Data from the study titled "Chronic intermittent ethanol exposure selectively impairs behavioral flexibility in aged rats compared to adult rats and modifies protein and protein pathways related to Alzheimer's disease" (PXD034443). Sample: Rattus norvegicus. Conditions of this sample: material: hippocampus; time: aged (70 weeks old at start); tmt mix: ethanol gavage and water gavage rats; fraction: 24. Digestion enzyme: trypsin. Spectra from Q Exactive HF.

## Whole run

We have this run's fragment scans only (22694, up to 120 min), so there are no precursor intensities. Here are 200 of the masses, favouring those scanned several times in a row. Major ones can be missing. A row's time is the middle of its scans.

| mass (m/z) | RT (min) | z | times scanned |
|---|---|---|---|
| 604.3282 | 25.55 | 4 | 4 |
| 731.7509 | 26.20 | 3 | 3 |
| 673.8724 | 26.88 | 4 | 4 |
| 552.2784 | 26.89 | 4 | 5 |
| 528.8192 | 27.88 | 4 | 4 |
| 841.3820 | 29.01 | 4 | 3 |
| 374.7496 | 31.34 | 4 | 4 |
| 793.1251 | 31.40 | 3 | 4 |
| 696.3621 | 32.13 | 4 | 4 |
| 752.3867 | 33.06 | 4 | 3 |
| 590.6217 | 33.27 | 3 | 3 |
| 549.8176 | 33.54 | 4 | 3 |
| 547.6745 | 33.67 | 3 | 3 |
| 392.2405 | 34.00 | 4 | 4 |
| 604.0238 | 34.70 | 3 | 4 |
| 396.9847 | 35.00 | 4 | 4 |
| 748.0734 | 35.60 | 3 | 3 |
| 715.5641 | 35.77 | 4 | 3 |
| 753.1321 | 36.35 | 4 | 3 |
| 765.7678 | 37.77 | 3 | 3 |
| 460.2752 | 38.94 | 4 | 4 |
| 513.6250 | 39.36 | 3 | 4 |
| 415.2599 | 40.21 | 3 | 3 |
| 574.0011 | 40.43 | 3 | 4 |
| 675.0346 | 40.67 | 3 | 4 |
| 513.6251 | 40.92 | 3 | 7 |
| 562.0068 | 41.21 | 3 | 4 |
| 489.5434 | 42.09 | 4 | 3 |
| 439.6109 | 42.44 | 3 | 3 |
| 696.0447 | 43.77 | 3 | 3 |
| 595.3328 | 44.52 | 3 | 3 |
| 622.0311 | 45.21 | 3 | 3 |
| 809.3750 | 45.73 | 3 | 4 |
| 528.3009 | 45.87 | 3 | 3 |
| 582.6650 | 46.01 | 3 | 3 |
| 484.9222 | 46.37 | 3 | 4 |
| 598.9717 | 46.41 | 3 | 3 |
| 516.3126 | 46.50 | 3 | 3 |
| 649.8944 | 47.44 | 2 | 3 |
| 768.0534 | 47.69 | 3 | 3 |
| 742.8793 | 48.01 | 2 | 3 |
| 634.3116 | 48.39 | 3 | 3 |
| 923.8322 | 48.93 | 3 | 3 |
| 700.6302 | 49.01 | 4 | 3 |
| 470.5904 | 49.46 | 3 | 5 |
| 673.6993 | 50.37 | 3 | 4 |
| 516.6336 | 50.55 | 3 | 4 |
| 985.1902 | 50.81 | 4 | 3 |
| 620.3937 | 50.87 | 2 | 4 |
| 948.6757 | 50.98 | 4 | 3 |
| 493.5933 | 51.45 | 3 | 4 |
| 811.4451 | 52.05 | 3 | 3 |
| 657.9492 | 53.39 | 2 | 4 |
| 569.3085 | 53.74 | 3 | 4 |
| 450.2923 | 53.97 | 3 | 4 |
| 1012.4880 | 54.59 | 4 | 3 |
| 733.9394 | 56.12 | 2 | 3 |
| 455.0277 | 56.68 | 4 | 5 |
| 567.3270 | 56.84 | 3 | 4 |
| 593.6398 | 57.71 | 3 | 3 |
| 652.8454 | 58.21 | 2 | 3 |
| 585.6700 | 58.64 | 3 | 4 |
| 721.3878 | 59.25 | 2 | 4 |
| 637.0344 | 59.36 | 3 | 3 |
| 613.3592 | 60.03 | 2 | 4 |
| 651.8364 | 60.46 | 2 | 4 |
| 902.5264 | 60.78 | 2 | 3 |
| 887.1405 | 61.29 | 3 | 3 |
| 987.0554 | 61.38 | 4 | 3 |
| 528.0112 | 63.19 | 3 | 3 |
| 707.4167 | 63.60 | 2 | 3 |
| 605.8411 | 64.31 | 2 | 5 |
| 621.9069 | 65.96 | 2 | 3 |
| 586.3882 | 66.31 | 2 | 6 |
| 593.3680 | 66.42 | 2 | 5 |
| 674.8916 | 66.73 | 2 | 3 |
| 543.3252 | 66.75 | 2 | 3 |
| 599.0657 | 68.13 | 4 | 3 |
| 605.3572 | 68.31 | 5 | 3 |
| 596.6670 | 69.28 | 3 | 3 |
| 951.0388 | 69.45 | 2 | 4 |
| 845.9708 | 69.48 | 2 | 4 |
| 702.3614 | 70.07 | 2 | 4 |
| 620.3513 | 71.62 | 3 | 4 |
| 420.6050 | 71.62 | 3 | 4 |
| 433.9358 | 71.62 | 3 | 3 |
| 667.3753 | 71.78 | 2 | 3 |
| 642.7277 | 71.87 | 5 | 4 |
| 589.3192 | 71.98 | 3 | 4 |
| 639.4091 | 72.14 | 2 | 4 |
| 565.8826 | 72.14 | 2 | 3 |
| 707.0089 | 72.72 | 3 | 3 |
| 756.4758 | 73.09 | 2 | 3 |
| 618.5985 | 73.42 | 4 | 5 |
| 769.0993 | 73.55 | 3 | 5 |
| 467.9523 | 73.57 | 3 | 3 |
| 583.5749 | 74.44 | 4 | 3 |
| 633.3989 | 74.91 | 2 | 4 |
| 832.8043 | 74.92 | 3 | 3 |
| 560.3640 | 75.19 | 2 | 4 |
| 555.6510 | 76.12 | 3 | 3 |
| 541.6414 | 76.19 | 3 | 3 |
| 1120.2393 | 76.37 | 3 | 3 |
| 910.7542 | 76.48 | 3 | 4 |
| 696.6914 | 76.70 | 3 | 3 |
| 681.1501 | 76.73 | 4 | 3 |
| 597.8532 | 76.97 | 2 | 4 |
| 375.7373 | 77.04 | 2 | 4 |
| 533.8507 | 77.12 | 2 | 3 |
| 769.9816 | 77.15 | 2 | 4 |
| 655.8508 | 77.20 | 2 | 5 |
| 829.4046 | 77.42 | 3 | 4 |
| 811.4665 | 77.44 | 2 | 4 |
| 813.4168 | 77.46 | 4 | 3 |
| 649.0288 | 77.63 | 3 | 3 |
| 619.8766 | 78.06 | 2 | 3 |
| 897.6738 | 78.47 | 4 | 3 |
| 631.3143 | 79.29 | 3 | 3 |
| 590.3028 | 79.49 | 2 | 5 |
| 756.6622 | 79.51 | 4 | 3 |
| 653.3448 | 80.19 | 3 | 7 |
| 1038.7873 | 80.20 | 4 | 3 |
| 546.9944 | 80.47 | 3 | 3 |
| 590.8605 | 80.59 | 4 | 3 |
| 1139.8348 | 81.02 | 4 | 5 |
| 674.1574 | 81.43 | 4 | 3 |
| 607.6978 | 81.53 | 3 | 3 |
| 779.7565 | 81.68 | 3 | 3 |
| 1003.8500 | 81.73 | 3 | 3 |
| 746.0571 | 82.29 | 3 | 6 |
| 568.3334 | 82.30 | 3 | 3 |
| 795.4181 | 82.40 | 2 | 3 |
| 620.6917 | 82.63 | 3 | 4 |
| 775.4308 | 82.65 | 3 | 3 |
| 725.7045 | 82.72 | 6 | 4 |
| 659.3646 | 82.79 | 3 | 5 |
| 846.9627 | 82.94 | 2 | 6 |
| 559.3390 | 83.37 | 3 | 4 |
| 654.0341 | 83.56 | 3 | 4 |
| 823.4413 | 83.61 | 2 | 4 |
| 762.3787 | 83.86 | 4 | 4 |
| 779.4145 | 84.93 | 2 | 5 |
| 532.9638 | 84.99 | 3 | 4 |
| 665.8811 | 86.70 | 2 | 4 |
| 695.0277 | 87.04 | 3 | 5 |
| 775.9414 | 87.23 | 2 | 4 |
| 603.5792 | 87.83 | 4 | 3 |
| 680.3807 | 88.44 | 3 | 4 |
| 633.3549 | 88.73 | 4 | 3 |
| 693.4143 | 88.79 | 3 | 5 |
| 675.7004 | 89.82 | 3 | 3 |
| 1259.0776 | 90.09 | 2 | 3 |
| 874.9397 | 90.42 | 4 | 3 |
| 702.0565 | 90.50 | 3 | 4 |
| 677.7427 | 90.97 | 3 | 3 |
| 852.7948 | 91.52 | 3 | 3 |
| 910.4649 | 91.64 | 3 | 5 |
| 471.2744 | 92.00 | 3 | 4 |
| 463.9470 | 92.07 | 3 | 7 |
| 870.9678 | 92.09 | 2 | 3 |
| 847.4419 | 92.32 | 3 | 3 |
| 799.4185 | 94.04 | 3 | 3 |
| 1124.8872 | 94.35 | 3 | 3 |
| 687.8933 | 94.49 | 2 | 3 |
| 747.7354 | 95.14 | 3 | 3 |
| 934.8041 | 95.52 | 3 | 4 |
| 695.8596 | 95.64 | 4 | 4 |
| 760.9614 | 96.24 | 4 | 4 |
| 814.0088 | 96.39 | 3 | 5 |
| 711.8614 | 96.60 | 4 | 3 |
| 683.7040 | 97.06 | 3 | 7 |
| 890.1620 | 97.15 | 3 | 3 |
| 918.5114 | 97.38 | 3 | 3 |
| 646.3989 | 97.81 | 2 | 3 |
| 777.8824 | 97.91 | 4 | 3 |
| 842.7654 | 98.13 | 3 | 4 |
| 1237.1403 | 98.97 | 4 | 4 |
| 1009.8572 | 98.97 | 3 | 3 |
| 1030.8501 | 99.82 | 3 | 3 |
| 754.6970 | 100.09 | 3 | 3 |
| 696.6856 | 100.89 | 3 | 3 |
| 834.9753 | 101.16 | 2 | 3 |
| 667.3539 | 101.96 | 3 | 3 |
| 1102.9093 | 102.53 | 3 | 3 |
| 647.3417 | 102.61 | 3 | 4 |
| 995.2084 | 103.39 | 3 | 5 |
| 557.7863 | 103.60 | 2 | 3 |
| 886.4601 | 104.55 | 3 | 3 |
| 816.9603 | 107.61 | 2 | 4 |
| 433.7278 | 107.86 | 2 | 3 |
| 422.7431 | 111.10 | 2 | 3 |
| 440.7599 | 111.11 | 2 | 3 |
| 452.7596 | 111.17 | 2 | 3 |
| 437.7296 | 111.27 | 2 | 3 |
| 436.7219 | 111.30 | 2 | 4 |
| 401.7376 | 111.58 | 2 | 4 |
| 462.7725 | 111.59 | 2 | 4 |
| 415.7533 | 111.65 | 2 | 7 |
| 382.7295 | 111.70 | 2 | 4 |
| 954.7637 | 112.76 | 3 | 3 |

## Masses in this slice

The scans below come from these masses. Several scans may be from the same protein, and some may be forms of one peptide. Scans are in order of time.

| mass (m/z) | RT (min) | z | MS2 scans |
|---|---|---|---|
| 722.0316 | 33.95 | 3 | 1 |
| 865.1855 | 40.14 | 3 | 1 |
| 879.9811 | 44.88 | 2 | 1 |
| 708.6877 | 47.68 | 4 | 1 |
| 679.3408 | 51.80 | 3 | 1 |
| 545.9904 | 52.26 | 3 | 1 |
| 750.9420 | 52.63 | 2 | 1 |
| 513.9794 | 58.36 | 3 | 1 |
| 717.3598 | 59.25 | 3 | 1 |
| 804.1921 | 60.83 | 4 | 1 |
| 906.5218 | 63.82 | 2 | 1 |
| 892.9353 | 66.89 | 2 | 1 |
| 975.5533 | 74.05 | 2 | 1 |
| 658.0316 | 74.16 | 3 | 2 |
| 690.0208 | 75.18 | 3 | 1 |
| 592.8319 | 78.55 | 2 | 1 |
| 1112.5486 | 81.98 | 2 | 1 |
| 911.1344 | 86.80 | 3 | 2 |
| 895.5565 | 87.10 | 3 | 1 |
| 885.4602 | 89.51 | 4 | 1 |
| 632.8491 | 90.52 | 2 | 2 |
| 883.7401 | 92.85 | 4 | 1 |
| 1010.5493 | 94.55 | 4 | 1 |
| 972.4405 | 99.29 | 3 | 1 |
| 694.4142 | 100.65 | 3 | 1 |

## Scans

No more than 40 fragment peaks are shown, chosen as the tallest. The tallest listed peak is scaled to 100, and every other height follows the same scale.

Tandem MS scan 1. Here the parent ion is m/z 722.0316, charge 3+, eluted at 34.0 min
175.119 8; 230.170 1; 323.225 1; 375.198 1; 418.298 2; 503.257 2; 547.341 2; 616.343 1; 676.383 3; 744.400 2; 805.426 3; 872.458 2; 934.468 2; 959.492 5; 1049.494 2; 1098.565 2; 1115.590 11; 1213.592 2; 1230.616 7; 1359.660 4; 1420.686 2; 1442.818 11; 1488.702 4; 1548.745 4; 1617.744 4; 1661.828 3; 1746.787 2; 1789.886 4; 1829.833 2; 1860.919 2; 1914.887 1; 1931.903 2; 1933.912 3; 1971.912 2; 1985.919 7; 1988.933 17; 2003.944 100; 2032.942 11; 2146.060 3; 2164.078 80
Peak assignments:
175.119: y1 +R
375.198: y3 +AE
503.257: y4 +Q
616.343: y5 +L
744.400: y6 +Q
872.458: y7 +Q
959.492: y8 +S
1115.590: y9 +R
1230.616: y10 +D
1359.660: y11 +E
1488.702: y12 +E
1617.744: y13 +E
1746.787: y14 +E
418.298: b1 +(tmtpro)-L
547.341: b2 +E
676.383: b3 +E
805.426: b4 +E
934.468: b5 +E
1049.494: b6 +D
1420.686: b9 +RSQ
1548.745: b10 +Q
1661.828: b11 +L
1789.886: b12 +Q
1860.919: b13 +A
1098.565: y9-NH3
1213.592: y10-NH3
2164.078: p
Candidate: (tmtpro)-LEEEEDRSQQLQAER
Assignment confidence: secure, 99%
Protein: Myosin heavy chain 11 (Myh11, A0A8I5ZNN9)

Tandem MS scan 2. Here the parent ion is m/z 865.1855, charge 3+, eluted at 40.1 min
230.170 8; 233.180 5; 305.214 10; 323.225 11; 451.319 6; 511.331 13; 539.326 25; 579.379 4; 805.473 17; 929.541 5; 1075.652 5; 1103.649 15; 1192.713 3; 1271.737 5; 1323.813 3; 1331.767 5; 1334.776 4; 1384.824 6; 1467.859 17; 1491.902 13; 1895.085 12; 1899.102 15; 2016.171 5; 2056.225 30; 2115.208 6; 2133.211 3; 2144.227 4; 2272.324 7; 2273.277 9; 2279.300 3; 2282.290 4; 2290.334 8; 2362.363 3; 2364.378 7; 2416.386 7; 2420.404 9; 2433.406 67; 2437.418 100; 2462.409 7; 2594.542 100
Peak assignments: nothing assigned
Candidate: no confident match

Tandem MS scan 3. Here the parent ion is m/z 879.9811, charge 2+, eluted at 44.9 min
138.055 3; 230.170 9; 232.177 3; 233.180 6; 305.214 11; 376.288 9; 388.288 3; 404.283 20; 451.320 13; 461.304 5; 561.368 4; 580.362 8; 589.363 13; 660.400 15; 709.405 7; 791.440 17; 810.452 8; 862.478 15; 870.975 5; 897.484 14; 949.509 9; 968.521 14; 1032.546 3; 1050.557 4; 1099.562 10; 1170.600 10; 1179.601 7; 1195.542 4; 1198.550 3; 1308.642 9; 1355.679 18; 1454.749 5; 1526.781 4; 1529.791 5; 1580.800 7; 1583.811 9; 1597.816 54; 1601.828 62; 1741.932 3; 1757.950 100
Peak assignments:
451.320: y1 +K(tmtpro)
580.362: y2 +E
709.405: y3 +E
810.452: y4 +T
897.484: y5 +S
968.521: y6 +A
1099.562: y7 +M
1170.600: y8 +A
1355.679: y10 +GQ
404.283: b1 +(tmtpro)-V
461.304: b2 +G
589.363: b3 +Q
660.400: b4 +A
791.440: b5 +M
862.478: b6 +A
949.509: b7 +S
1050.557: b8 +T
1179.601: b9 +E
1308.642: b10 +E
1032.546: b8-H2O
376.288: a1
561.368: a3
870.975: p-H2O++
305.214: intact tag
Candidate: (tmtpro)-VGQAMASTEEK(tmtpro)
Assignment confidence: secure, 99%
Protein: Dolichyl-diphosphooligosaccharide--protein glycosyltransferase subunit STT3A (Stt3a, A0A8I6AND0)

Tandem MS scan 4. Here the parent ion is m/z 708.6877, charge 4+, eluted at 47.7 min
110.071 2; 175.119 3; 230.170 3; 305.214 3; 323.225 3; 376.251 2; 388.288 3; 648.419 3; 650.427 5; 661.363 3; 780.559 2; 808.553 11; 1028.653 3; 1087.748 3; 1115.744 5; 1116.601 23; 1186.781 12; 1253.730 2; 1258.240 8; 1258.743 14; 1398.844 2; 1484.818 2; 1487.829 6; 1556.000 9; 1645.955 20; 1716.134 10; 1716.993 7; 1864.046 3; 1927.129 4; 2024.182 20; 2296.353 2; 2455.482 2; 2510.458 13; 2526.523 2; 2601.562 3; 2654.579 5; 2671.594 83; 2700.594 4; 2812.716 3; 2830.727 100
Peak assignments:
175.119: y1 +R
661.363: y7
1116.601: y12
1645.955: y14 +PK(tmtpro)
1716.993: y15 +A
1927.129: y17 +PL
2024.182: y18 +P
376.251: b1 +(tmtpro)-A
808.553: b2 +K(tmtpro)
1115.744: b5 +PPL
1186.781: b6 +A
1716.134: b8 +PK(tmtpro)
780.559: a2
1087.748: a5
305.214: intact tag
Candidate: (tmtpro)-AK(tmtpro)PPLAPK(tmtpro)PGTTVASGVTAR
Assignment confidence: probable, 90%
Protein: TBC1 domain family, member 10b (Predicted) (Tbc1d10b, A6I9M3)

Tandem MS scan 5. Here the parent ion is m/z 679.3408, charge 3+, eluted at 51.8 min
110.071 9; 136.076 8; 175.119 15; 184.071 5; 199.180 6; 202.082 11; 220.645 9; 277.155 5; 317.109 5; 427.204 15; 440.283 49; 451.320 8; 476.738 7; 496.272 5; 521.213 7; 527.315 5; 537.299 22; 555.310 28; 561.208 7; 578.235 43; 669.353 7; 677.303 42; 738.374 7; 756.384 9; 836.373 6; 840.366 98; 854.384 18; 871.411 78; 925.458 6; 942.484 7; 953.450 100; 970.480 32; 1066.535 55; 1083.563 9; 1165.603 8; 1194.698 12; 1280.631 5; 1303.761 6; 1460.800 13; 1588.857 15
Peak assignments:
175.119: y1 +R
521.213: y4 +C(cam)GE
578.235: y5 +G
677.303: y6 +V
840.366: y7 +Y
953.450: y8 +I
1066.535: y9 +I
1165.603: y10 +V
1280.631: y11 +D
555.310: b2 +(tmtpro)-YS
669.353: b3 +N
756.384: b4 +S
871.411: b5 +D
970.480: b6 +V
1083.563: b7 +I
561.208: y5-NH3
537.299: b2-H2O
738.374: b4-H2O
854.384: b5-NH3
440.283: a1
527.315: a2
942.484: a6
184.071: internal SN-H2O
202.082: internal SN
277.155: internal IY
317.109: internal NSD
136.076: imm Y
Candidate: (tmtpro)-YSNSDVIIYVGC(cam)GER
Assignment confidence: secure, 99%
Protein: V-type proton ATPase catalytic subunit A (Atp6v1a, A0A1W2Q641)

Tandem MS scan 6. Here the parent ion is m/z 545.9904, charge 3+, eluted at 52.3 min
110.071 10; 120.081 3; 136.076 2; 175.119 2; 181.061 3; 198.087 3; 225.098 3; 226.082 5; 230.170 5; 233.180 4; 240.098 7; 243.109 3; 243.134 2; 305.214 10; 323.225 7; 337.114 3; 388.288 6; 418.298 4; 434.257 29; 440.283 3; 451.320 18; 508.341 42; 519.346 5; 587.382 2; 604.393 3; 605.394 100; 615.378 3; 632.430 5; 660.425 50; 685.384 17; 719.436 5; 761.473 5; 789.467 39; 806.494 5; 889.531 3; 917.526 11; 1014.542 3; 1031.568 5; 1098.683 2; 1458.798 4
Peak assignments:
451.320: y1 +K(tmtpro)
508.341: y2 +G
605.394: y3 +P
719.436: y4 +N
434.257: b1 +(tmtpro)-E
660.425: b3 +LL
789.467: b4 +E
917.526: b5 +Q
1031.568: b6 +N
587.382: y3-H2O
1014.542: b6-NH3
519.346: a2
632.430: a3
761.473: a4
889.531: a5
243.109: internal QN
243.134: internal LE
305.214: intact tag
Candidate: (tmtpro)-ELLEQNPGK(tmtpro)
Assignment confidence: secure, 99%
Protein: TBC1 domain family, member 10b (Predicted) (Tbc1d10b, A6I9M3)

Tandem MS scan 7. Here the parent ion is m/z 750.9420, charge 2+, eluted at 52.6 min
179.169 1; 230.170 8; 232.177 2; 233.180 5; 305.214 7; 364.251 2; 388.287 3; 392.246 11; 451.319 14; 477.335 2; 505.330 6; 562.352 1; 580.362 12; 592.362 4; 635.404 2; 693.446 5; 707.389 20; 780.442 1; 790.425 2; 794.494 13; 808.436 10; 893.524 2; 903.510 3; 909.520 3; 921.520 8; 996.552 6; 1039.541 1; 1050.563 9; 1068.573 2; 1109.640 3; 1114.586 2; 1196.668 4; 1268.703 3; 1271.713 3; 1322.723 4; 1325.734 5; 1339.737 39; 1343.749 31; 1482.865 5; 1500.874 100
Peak assignments:
451.319: y1 +K(tmtpro)
580.362: y2 +E
693.446: y3 +I
794.494: y4 +T
909.520: y5 +D
996.552: y6 +S
1109.640: y7 +L
392.246: b1 +(tmtpro)-S
505.330: b2 +L
592.362: b3 +S
707.389: b4 +D
808.436: b5 +T
921.520: b6 +I
1050.563: b7 +E
562.352: y2-H2O
790.425: b5-H2O
903.510: b6-H2O
364.251: a1
477.335: a2
780.442: a5
893.524: a6
1500.874: p
305.214: intact tag
Candidate: (tmtpro)-SLSDTIEK(tmtpro)
Assignment confidence: secure, 99%
Protein: Dynactin subunit 1 (Dctn1, P28023)

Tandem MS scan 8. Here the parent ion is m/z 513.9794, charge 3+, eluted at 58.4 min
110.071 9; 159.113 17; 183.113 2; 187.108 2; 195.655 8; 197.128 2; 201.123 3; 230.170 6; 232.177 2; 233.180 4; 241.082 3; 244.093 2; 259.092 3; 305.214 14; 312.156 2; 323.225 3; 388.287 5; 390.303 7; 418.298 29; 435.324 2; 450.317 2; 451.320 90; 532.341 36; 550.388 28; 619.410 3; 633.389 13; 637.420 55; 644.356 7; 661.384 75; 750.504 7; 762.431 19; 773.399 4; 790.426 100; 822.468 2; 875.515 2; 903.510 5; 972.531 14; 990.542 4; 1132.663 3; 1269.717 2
Peak assignments:
451.320: y1 +K(tmtpro)
550.388: y2 +V
637.420: y3 +S
750.504: y4 +I
418.298: b1 +(tmtpro)-I
532.341: b2 +N
661.384: b3 +E
790.426: b4 +E
903.510: b5 +I
990.542: b6 +S
619.410: y3-H2O
644.356: b3-NH3
773.399: b4-NH3
972.531: b6-H2O
390.303: a1
633.389: a3
762.431: a4
875.515: a5
159.113: internal SV-CO
183.113: internal IS-H2O
187.108: internal SV
201.123: internal IS
241.082: internal EE-H2O
244.093: internal NE
259.092: internal EE
305.214: intact tag
Candidate: (tmtpro)-INEEISVK(tmtpro)
Assignment confidence: secure, 99%
Protein: Heterogeneous nuclear ribonucleoprotein U-like 1 (Hnrnpul1, D4A962)

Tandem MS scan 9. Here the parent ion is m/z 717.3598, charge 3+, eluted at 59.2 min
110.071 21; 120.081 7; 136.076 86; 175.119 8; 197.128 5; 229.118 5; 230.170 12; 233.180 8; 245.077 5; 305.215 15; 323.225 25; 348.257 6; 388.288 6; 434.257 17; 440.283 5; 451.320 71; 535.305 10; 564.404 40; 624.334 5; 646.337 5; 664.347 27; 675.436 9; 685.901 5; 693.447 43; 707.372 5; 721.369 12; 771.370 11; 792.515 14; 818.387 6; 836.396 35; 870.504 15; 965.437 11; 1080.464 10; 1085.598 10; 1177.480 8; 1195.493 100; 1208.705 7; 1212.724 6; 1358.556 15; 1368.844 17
Peak assignments:
451.320: y1 +K(tmtpro)
564.404: y2 +I
693.447: y3 +E
792.515: y4 +V
434.257: b1 +(tmtpro)-E
535.305: b2 +T
664.347: b3 +E
721.369: b4 +G
836.396: b5 +D
965.437: b6 +E
1080.464: b7 +D
1195.493: b8 +D
1358.556: b9 +Y
675.436: y3-H2O
646.337: b3-H2O
818.387: b5-H2O
1177.480: b8-H2O
229.118: internal VE
245.077: internal DE
136.076: imm Y
305.215: intact tag
Candidate: (tmtpro)-ETEGDEDDYVEIK(tmtpro)
Assignment confidence: secure, 99%
Protein: Pleckstrin homology and RhoGEF domain containing G1 (Plekhg1, A0ABK0LJM1)

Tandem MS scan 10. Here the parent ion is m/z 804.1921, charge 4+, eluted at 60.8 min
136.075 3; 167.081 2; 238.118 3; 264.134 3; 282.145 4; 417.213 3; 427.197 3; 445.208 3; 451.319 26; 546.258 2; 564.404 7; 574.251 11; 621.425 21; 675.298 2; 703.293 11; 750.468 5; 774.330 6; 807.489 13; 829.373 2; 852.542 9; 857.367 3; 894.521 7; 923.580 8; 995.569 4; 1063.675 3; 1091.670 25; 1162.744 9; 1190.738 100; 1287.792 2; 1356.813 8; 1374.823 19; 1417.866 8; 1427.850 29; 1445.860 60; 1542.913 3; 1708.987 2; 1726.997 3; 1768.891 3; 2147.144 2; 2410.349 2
Peak assignments:
451.319: y1 +K(tmtpro)
564.404: y2 +L
621.425: y3 +G
750.468: y4 +E
807.489: y5 +G
894.521: y6 +S
995.569: y7 +T
1768.891: y14
852.542: b2 +(tmtpro)-K(tmtpro)D
923.580: b3 +A
1091.670: b5 +PA
1190.738: b6 +V
1287.792: b7 +P
1374.823: b8 +S
1445.860: b9 +A
1542.913: b10 +P
1726.997: b12 +PS
1356.813: b8-H2O
1427.850: b9-H2O
1708.987: b12-H2O
1063.675: a5
1162.744: a6
1417.866: a9
264.134: internal PPS-H2O
282.145: internal PPS
445.208: internal PPSY
574.251: internal PPSYE
703.293: internal PPSYEE
136.075: imm Y
Candidate: (tmtpro)-K(tmtpro)DAPAVPSAPPSYEEATSGEGLK(tmtpro)
Assignment confidence: secure, 99%
Protein: Protein lifeguard 2 (Faim2, O88407)

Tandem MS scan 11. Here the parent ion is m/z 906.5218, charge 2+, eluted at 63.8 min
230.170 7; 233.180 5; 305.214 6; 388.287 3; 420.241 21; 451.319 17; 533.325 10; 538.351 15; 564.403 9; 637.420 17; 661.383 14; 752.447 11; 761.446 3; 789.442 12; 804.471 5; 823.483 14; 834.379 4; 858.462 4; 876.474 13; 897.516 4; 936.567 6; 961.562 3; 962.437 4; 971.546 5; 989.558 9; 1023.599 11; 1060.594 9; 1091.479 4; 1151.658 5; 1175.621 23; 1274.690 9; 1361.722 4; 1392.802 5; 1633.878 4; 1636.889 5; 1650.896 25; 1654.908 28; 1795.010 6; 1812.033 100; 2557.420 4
Peak assignments:
451.319: y1 +K(tmtpro)
538.351: y2 +S
637.420: y3 +V
752.447: y4 +D
823.483: y5 +A
936.567: y6 +L
1023.599: y7 +S
1151.658: y8 +Q
1392.802: y10 +IQ
420.241: b1 +(tmtpro)-D
533.325: b2 +I
661.383: b3 +Q
789.442: b4 +Q
876.474: b5 +S
989.558: b6 +L
1060.594: b7 +A
1175.621: b8 +D
1274.690: b9 +V
1361.722: b10 +S
858.462: b5-H2O
971.546: b6-H2O
761.446: a4
961.562: a6
897.516: p-H2O++
1812.033: p
305.214: intact tag
Candidate: (tmtpro)-DIQQSLADVSK(tmtpro)
Assignment confidence: secure, 99%
Protein: Exocyst complex component 3 (Exoc3, Q62825)

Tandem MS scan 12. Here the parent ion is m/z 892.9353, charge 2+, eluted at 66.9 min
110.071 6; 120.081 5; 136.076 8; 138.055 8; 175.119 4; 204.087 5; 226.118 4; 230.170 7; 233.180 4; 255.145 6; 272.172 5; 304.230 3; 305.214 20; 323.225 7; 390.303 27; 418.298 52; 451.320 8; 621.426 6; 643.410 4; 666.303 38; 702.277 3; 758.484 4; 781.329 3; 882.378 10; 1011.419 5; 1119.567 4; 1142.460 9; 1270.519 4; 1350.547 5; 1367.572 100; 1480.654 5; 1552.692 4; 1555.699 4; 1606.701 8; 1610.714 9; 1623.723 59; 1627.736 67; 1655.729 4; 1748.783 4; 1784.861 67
Peak assignments:
175.119: y1 +R
272.172: y2 +P
666.303: y5 +C(cam)FS
781.329: y6 +D
882.378: y7 +T
1011.419: y8 +E
1142.460: y9 +M
1270.519: y10 +Q
1367.572: y11 +P
418.298: b1 +(tmtpro)-L
643.410: b3 +PQ
1119.567: b7
255.145: y2-NH3
1350.547: y11-NH3
390.303: a1
1784.861: p
226.118: internal PQ
702.277: internal PQMETD
120.081: imm F
305.214: intact tag
Candidate: (tmtpro)-LPQMETDC(cam)FSPR
Assignment confidence: secure, 99%
Protein: Ubiquitin protein ligase E3 component n-recognin 4 (Ubr4, F1LQI5)

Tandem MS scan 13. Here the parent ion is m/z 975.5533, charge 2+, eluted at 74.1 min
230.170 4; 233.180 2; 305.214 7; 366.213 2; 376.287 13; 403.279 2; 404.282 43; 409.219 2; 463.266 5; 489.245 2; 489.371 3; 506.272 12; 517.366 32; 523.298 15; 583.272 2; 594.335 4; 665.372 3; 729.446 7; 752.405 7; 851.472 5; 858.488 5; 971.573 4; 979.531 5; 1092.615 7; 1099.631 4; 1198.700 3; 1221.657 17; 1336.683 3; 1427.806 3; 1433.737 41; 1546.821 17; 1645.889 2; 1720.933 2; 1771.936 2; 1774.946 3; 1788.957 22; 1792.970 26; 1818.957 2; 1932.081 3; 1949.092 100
Peak assignments:
523.298: y5
594.335: y6 +A
665.372: y7 +A
752.405: y8 +S
851.472: y9 +V
979.531: y10 +Q
1092.615: y11 +L
1221.657: y12 +E
1336.683: y13 +D
1433.737: y14 +P
1546.821: y15 +L
404.282: b1 +(tmtpro)-V
517.366: b2 +L
729.446: b4 +PD
858.488: b5 +E
971.573: b6 +L
1099.631: b7 +Q
1198.700: b8 +V
1427.806: b11 +SAA
409.219: y4-NH3
506.272: y5-NH3
376.287: a1
489.371: a2
583.272: internal PDELQ
305.214: intact tag
Candidate: (tmtpro)-VLPDELQVSAAPPGPR
Assignment confidence: secure, 99%
Protein: Immunoglobulin superfamily member 8 (Igsf8, A0A8I6ANQ3)

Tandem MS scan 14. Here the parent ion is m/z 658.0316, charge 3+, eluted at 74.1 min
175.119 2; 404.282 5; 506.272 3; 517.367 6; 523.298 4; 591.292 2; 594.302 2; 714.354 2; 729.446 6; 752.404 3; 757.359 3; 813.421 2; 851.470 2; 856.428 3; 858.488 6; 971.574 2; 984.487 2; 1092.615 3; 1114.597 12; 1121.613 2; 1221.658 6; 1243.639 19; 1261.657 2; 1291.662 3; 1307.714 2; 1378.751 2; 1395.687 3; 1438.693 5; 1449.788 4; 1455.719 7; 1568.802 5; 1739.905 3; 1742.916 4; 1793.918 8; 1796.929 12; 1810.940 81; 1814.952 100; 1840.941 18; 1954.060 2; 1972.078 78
Peak assignments: nothing assigned
Candidate: no confident match

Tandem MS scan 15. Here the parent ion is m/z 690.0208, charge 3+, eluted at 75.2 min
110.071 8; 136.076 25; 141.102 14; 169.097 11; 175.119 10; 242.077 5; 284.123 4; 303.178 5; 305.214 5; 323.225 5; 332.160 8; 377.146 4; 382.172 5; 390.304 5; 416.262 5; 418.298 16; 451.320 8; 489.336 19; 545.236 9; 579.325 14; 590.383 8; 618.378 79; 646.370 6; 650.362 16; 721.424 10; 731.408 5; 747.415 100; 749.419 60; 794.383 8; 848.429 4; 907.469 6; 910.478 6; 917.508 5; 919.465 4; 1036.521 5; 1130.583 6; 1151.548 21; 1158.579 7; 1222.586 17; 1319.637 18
Peak assignments:
175.119: y1 +R
303.178: y3 +GA
416.262: y4 +L
579.325: y5 +Y
650.362: y6 +A
747.415: y7 +P
910.478: y8 +Y
1036.521: y10 +S(-h2o)G
1151.548: y11 +D
1222.586: y12 +A
1319.637: y13 +P
418.298: b1 +(tmtpro)-L
489.336: b2 +A
618.378: b3 +E
749.419: b4 +M
917.508: b6 +PA
1158.579: b9 +DS(-h2o)G
731.408: b4-H2O
390.304: a1
590.383: a3
721.424: a4
1130.583: a9
141.102: internal PA-CO
169.097: internal PA
242.077: internal DS(-h2o)G
284.123: internal PAD
332.160: internal YPA
136.076: imm Y
305.214: intact tag
Candidate: (tmtpro)-LAEMPADS(-h2o)GYPAYLGAR
Assignment confidence: favoured, 75%
Other possibilities: (tmtpro)-LAEMPAD(-h2o)SGYPAYLGAR (outside chance, 10%)
The fragments leave the site open.
Protein: V-type proton ATPase catalytic subunit A (Atp6v1a, A0A1W2Q641)

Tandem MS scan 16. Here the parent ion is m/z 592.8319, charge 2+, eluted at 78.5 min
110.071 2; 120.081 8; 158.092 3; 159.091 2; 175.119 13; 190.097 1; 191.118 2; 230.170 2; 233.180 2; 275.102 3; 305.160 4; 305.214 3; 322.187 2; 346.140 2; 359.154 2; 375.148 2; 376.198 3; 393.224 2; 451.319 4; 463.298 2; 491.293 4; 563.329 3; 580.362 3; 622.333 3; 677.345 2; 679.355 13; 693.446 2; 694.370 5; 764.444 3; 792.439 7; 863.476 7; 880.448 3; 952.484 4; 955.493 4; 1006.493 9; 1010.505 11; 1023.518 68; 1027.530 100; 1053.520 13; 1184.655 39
Peak assignments:
175.119: y1 +R
322.187: y2 +F
393.224: y3 +A
563.329: y5 +GI
694.370: y6 +M
491.293: b1 +(tmtpro)-W
622.333: b2 +M
679.355: b3 +G
792.439: b4 +I
863.476: b5 +A
158.092: y1-NH3
305.160: y2-NH3
376.198: y3-NH3
677.345: y6-NH3
463.298: a1
764.444: a4
1184.655: p
120.081: imm F
159.091: imm W
305.214: intact tag
Candidate: (tmtpro)-WMGIAFR
Assignment confidence: secure, 99%
Protein: Heterogeneous nuclear ribonucleoprotein U-like 1 (Hnrnpul1, D4A962)

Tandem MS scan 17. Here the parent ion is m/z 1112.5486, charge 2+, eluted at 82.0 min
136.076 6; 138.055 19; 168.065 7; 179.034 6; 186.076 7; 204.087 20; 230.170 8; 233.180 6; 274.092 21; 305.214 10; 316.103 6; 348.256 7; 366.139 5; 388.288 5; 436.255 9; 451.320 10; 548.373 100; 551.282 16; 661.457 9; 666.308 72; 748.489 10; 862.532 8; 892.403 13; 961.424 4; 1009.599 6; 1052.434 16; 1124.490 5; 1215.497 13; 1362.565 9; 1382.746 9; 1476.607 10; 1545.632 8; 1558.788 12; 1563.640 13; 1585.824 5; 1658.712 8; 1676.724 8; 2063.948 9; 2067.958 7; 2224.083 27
Peak assignments:
451.320: y1 +K(tmtpro)
548.373: y2 +P
661.457: y3 +L
748.489: y4 +S
862.532: y5 +N
1009.599: y6 +F
1558.788: y10
436.255: b1 +(tmtpro)-M
551.282: b2 +D
666.308: b3 +D
892.403: b5 +PE
1052.434: b6 +C(cam)
1215.497: b7 +Y
1362.565: b8 +F
1476.607: b9 +N
1563.640: b10 +S
1676.724: b11 +L
1545.632: b10-H2O
1658.712: b11-H2O
2224.083: p
136.076: imm Y
305.214: intact tag
Candidate: (tmtpro)-MDDPEC(cam)YFNSLPK(tmtpro)
Assignment confidence: secure, 99%
Protein: Kynurenine--oxoglutarate transaminase 3 (Kyat3, Q58FK9)

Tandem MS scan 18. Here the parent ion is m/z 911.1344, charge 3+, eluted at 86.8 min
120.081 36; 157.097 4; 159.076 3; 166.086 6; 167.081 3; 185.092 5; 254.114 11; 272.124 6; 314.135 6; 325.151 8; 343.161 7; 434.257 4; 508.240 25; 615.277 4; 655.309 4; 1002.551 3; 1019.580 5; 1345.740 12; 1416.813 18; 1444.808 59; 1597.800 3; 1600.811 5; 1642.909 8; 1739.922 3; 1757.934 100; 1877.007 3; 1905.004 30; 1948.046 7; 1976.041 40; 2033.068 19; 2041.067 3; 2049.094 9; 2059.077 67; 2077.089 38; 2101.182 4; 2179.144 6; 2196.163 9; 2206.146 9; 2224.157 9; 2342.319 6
Peak assignments:
166.086: y1 +F
508.240: y5
655.309: y6 +F
434.257: b1 +(tmtpro)-E
1019.580: b6
1345.740: b10
1444.808: b11 +V
1642.909: b13 +PT
1757.934: b14 +D
1905.004: b15 +F
1976.041: b16 +A
2077.089: b17 +T
2224.157: b18 +F
1002.551: b6-NH3
1739.922: b14-H2O
2059.077: b17-H2O
2206.146: b18-H2O
1416.813: a11
1877.007: a15
1948.046: a16
2049.094: a17
2196.163: a18
157.097: internal PS-CO
159.076: internal SA
167.081: internal PS-H2O
185.092: internal PS
254.114: internal PSS-H2O
272.124: internal PSS
314.135: internal PTD
343.161: internal PSSA
120.081: imm F
Candidate: (tmtpro)-ETVTQRPGATVPTDFATFPSSAF
Assignment confidence: secure, 99%
Protein: Dynactin subunit 1 (Dctn1, P28023)

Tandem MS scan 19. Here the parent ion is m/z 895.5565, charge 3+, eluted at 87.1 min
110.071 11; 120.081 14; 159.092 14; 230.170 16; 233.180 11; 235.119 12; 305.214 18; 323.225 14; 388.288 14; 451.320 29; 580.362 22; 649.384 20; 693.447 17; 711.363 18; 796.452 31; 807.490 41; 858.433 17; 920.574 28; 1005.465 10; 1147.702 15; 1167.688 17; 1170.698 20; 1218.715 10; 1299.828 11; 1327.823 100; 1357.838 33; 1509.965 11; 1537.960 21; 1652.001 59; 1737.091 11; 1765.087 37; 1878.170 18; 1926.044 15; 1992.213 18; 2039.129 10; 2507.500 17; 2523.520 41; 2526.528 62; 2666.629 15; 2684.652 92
Peak assignments:
451.320: y1 +K(tmtpro)
580.362: y2 +E
693.447: y3 +L
807.490: y4 +N
920.574: y5 +I
1147.702: y7 +NI
1357.838: y9 +PI
649.384: b4
796.452: b5 +F
1327.823: b7 +VK(tmtpro)
1537.960: b9 +PI
1652.001: b10 +N
1765.087: b11 +I
1878.170: b12 +I
1992.213: b13 +N
1299.828: a7
1509.965: a9
1737.091: a11
2684.652: p
120.081: imm F
305.214: intact tag
Candidate: (tmtpro)-SSGIFVK(tmtpro)PINIINLEK(tmtpro)
Assignment confidence: secure, 99%
Protein: Exostosin-like 2 (Extl2, F7F8T0)

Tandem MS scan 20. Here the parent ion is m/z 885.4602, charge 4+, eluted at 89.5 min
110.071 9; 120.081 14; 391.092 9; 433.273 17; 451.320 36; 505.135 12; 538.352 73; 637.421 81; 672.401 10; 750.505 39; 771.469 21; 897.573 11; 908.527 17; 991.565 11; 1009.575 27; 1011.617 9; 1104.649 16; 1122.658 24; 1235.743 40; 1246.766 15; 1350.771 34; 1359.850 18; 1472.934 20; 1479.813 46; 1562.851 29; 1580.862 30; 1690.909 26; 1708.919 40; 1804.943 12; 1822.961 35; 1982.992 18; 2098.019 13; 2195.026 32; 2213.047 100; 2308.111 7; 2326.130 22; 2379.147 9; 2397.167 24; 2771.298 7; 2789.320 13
Peak assignments:
451.320: y1 +K(tmtpro)
538.352: y2 +S
637.421: y3 +V
750.505: y4 +I
897.573: y5 +F
1011.617: y6 +N
433.273: b1 +(tmtpro)-Q
672.401: b4 +PAA
771.469: b5 +V
908.527: b6 +H
1009.575: b7 +T
1122.658: b8 +L
1235.743: b9 +I
1350.771: b10 +D
1479.813: b11 +E
1580.862: b12 +T
1708.919: b13 +Q
1822.961: b14 +N
1982.992: b15 +C(cam)
2098.019: b16 +D
2213.047: b17 +D
2326.130: b18 +I
2397.167: b19 +A
2789.320: b22 +MNF
991.565: b7-H2O
1104.649: b8-H2O
1562.851: b12-H2O
1690.909: b13-H2O
1804.943: b14-H2O
2195.026: b17-H2O
2308.111: b18-H2O
2379.147: b19-H2O
2771.298: b22-H2O
391.092: internal C(cam)DD
505.135: internal NC(cam)DD
110.071: imm H
120.081: imm F
Candidate: (tmtpro)-QPAAVHTLIDETQNC(cam)DDIAMNFIVSK(tmtpro)
Assignment confidence: secure, 99%
Protein: Exostosin-like 2 (Extl2, F7F8T0)

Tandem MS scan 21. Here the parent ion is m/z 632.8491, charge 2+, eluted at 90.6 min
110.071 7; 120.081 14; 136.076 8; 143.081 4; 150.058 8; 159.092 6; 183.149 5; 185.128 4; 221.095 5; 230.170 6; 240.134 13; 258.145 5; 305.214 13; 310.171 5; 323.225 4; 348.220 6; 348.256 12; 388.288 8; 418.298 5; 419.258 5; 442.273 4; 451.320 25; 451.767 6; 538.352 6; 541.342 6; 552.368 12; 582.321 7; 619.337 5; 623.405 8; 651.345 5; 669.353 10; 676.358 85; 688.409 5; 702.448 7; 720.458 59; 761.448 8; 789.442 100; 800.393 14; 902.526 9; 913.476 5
Peak assignments:
150.058: y1 +M
221.095: y2 +A
619.337: b4
676.358: b5 +G
789.442: b6 +L
902.526: b7 +L
761.448: a6
143.081: internal AA
185.128: internal LA
305.214: intact tag
Candidate: (tmtpro)-DAGAGLLAAAM
Assignment confidence: secure, 99%
Protein: Dolichyl-diphosphooligosaccharide--protein glycosyltransferase subunit STT3A (Stt3a, A0A8I6AND0)

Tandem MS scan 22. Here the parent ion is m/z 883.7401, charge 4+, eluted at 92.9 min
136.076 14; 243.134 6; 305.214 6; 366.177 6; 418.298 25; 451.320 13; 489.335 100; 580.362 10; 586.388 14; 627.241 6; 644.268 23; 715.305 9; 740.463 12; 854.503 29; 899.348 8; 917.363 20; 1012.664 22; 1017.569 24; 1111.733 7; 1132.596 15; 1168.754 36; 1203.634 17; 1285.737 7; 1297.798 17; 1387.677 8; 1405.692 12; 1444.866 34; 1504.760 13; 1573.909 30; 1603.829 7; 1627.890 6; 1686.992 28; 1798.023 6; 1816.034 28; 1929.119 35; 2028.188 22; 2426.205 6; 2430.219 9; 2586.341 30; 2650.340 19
Peak assignments:
451.320: y1 +K(tmtpro)
580.362: y2 +E
1012.664: y3 +K(tmtpro)
1111.733: y4 +V
1168.754: y5 +G
1297.798: y6 +E
1444.866: y7 +F
1573.909: y8 +E
1686.992: y9 +L
1816.034: y10 +E
1929.119: y11 +L
2028.188: y12 +V
418.298: b1 +(tmtpro)-I
489.335: b2 +A
586.388: b3 +P
740.463: b5 +PG
854.503: b6 +N
1017.569: b7 +Y
1132.596: b8 +D
1203.634: b9 +A
1405.692: b11 +SD
1504.760: b12 +V
1603.829: b13 +V
1798.023: y10-H2O
1387.677: b11-H2O
243.134: internal LE
366.177: internal PPGN
644.268: internal PPGNYD
136.076: imm Y
305.214: intact tag
Candidate: (tmtpro)-IAPPGNYDASDVVLELEFEGVK(tmtpro)EK(tmtpro)
Assignment confidence: secure, 99%
Protein: V-type proton ATPase catalytic subunit A (Atp6v1a, A0A1W2Q641)

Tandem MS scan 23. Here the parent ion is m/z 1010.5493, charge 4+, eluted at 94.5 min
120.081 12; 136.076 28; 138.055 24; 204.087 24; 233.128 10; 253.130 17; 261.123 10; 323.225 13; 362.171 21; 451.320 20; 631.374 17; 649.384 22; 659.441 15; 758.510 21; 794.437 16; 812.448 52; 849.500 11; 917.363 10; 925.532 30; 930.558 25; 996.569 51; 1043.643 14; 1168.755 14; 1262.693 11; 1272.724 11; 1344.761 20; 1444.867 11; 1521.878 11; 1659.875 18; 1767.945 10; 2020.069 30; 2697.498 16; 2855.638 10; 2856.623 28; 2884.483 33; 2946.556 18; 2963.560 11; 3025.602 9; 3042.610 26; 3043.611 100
Relative to scan 22, the neutral mass is about 507.24 Da heavier. Recurring here: scan 22's y1, y5 and y7. Moved by the same mass: scan 22's b1 to 925.532 (b6 here), b2 to 996.569 (b7 here).
Peak assignments:
451.320: y1 +K(tmtpro)
1168.755: y5
1444.867: y7 +FE
2946.556: y21
3043.611: y22 +P
649.384: b4
812.448: b5 +Y
925.532: b6 +I
996.569: b7 +A
3025.602: y22-H2O
631.374: b4-H2O
794.437: b5-H2O
120.081: imm F
136.076: imm Y
Candidate: (tmtpro)-GSVTYIAPPGNYDASDVVLELEFEGVK(tmtpro)EK(tmtpro)
Assignment confidence: probable, 90%
Protein: V-type proton ATPase catalytic subunit A (Atp6v1a, A0A1W2Q641)

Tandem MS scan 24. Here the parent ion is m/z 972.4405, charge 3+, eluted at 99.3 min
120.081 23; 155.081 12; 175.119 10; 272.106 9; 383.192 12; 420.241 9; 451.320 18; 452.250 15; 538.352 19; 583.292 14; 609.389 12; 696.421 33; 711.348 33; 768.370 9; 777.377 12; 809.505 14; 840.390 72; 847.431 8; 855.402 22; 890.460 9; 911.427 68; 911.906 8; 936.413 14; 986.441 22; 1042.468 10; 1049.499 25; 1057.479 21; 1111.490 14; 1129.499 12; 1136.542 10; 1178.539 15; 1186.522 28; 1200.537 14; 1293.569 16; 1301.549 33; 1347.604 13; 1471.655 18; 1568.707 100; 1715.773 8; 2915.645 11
Peak assignments:
175.119: y1 +R
768.370: y6
855.402: y7 +S
986.441: y8 +M
1057.479: y9 +A
1186.522: y10 +E
1301.549: y11 +D
1471.655: y13 +GI
1568.707: y14 +P
1715.773: y15 +F
452.250: b1 +(tmtpro)-M(ox)
583.292: b2 +M
711.348: b3 +Q
840.390: b4 +E
911.427: b5 +A
1042.468: b6 +M
1129.499: b7 +S
1200.537: b8 +A
1347.604: b9 +F
847.431: b5-CH4SO
1111.490: b7-H2O
1136.542: b8-CH4SO
155.081: internal PG
383.192: internal PGID
120.081: imm F
Candidate: (tmtpro)-M(ox)MQEAMSAFPGIDEAMSYAEVMR
Assignment confidence: probable, 90%
Other possibilities: (tmtpro)-MM(ox)QEAMSAFPGIDEAMSYAEVMR (outside chance, 5%)
The fragments leave the site open.
Protein: ATPase Get3 (Get3, G3V9T7)

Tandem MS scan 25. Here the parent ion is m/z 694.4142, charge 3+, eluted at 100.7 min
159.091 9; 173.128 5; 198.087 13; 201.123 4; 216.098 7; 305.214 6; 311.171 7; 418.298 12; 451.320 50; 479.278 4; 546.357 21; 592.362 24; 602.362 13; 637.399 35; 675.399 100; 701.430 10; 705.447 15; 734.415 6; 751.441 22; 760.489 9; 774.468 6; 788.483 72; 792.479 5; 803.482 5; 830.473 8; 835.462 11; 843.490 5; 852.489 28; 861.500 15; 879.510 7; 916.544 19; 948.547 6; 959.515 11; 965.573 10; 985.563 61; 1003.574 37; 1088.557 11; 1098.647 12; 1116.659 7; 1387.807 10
Peak assignments:
451.320: y1 +K(tmtpro)
637.399: y2 +W
751.441: y3 +N
852.489: y4 +T
965.573: y5 +L
418.298: b1 +(tmtpro)-L
546.357: b2 +Q
675.399: b3 +E
788.483: b4 +I
916.544: b5 +Q
1003.574: b6 +S
1116.659: b7 +L
734.415: y3-NH3
835.462: y4-NH3
948.547: y5-NH3
985.563: b6-H2O
1098.647: b7-H2O
760.489: a4
173.128: internal SL-CO
198.087: internal QS-H2O
201.123: internal SL
216.098: internal QS
159.091: imm W
305.214: intact tag
Candidate: (tmtpro)-LQEIQSLLTNWK(tmtpro)
Assignment confidence: secure, 99%
Protein: Pleckstrin homology and RhoGEF domain containing G1 (Plekhg1, A0ABK0LJM1)
Another precursor seems to contribute: (tmtpro)-SSLISSLEEEVSILNR (3+, m/z 694.05): b2 479.278, b3 592.362, y5 602.362, y6 701.430, b4 705.447, b5 792.479, y7 830.473, b6 879.510, y8 959.515, y9 1088.557

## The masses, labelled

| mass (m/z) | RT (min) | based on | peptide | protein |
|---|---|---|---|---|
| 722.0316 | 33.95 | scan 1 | (tmtpro)-LEEEEDRSQQLQAER | Myh11 |
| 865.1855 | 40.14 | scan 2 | unassigned | - |
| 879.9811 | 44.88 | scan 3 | (tmtpro)-VGQAMASTEEK(tmtpro) | Stt3a |
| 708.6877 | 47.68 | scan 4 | (tmtpro)-AK(tmtpro)PPLAPK(tmtpro)PGTTVASGVTAR | Tbc1d10b |
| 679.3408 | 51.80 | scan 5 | (tmtpro)-YSNSDVIIYVGC(cam)GER | Atp6v1a |
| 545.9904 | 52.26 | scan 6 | (tmtpro)-ELLEQNPGK(tmtpro) | Tbc1d10b |
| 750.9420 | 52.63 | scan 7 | (tmtpro)-SLSDTIEK(tmtpro) | Dctn1 |
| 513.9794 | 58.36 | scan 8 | (tmtpro)-INEEISVK(tmtpro) | Hnrnpul1 |
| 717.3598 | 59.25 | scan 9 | (tmtpro)-ETEGDEDDYVEIK(tmtpro) | Plekhg1 |
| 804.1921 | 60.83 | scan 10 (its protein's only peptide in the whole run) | (tmtpro)-K(tmtpro)DAPAVPSAPPSYEEATSGEGLK(tmtpro) | Faim2 (rests on one peptide) |
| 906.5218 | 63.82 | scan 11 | (tmtpro)-DIQQSLADVSK(tmtpro) | Exoc3 |
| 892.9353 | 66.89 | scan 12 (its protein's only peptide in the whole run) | (tmtpro)-LPQMETDC(cam)FSPR | Ubr4 (rests on one peptide) |
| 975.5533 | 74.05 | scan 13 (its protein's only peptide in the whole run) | (tmtpro)-VLPDELQVSAAPPGPR | Igsf8 (rests on one peptide) |
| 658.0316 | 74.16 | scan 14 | unassigned | - |
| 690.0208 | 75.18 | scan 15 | (tmtpro)-LAEMPADS(-h2o)GYPAYLGAR (site uncertain) | Atp6v1a |
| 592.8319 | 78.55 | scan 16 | (tmtpro)-WMGIAFR | Hnrnpul1 |
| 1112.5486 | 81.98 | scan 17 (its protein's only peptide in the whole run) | (tmtpro)-MDDPEC(cam)YFNSLPK(tmtpro) | Kyat3 (rests on one peptide) |
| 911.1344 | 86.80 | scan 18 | (tmtpro)-ETVTQRPGATVPTDFATFPSSAF | Dctn1 |
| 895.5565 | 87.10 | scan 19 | (tmtpro)-SSGIFVK(tmtpro)PINIINLEK(tmtpro) | Extl2 |
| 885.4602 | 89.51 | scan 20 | (tmtpro)-QPAAVHTLIDETQNC(cam)DDIAMNFIVSK(tmtpro) | Extl2 |
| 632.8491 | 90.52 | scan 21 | (tmtpro)-DAGAGLLAAAM | Stt3a |
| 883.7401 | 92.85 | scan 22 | (tmtpro)-IAPPGNYDASDVVLELEFEGVK(tmtpro)EK(tmtpro) | Atp6v1a |
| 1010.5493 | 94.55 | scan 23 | (tmtpro)-GSVTYIAPPGNYDASDVVLELEFEGVK(tmtpro)EK(tmtpro) | Atp6v1a |
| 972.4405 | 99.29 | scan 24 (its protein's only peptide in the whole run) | (tmtpro)-M(ox)MQEAMSAFPGIDEAMSYAEVMR (site uncertain) | Get3 (rests on one peptide) |
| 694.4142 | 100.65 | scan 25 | (tmtpro)-LQEIQSLLTNWK(tmtpro) | Plekhg1 |

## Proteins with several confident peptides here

- Scans 3 and 21: 2 peptides of Dolichyl-diphosphooligosaccharide--protein glycosyltransferase subunit STT3A (Stt3a, A0A8I6AND0). These scans cover residues 188-198 and 603-613 of its 753 residues.
- Scans 4 and 6: 2 peptides of TBC1 domain family, member 10b (Predicted) (Tbc1d10b, A6I9M3). These scans cover residues 150-169 and 361-369 of its 795 residues.
- Scans 5, 15, 22 and 23: 4 peptides of V-type proton ATPase catalytic subunit A (Atp6v1a, A0A1W2Q641). These scans cover residues 220-248, 312-326 and 411-427 of its 663 residues.
- Scans 7 and 18: 2 peptides of Dynactin subunit 1 (Dctn1, P28023). These scans cover residues 1196-1203 and 1211-1233 of its 1280 residues.
- Scans 8 and 16: 2 peptides of Heterogeneous nuclear ribonucleoprotein U-like 1 (Hnrnpul1, D4A962). These scans cover residues 265-272 and 353-359 of its 860 residues.
- Scans 9 and 25: 2 peptides of Pleckstrin homology and RhoGEF domain containing G1 (Plekhg1, A0ABK0LJM1). These scans cover residues 375-386 and 1346-1358 of its 1453 residues.
- Scans 19 and 20: 2 peptides of Exostosin-like 2 (Extl2, F7F8T0). These scans cover residues 230-255 and 260-275 of its 330 residues.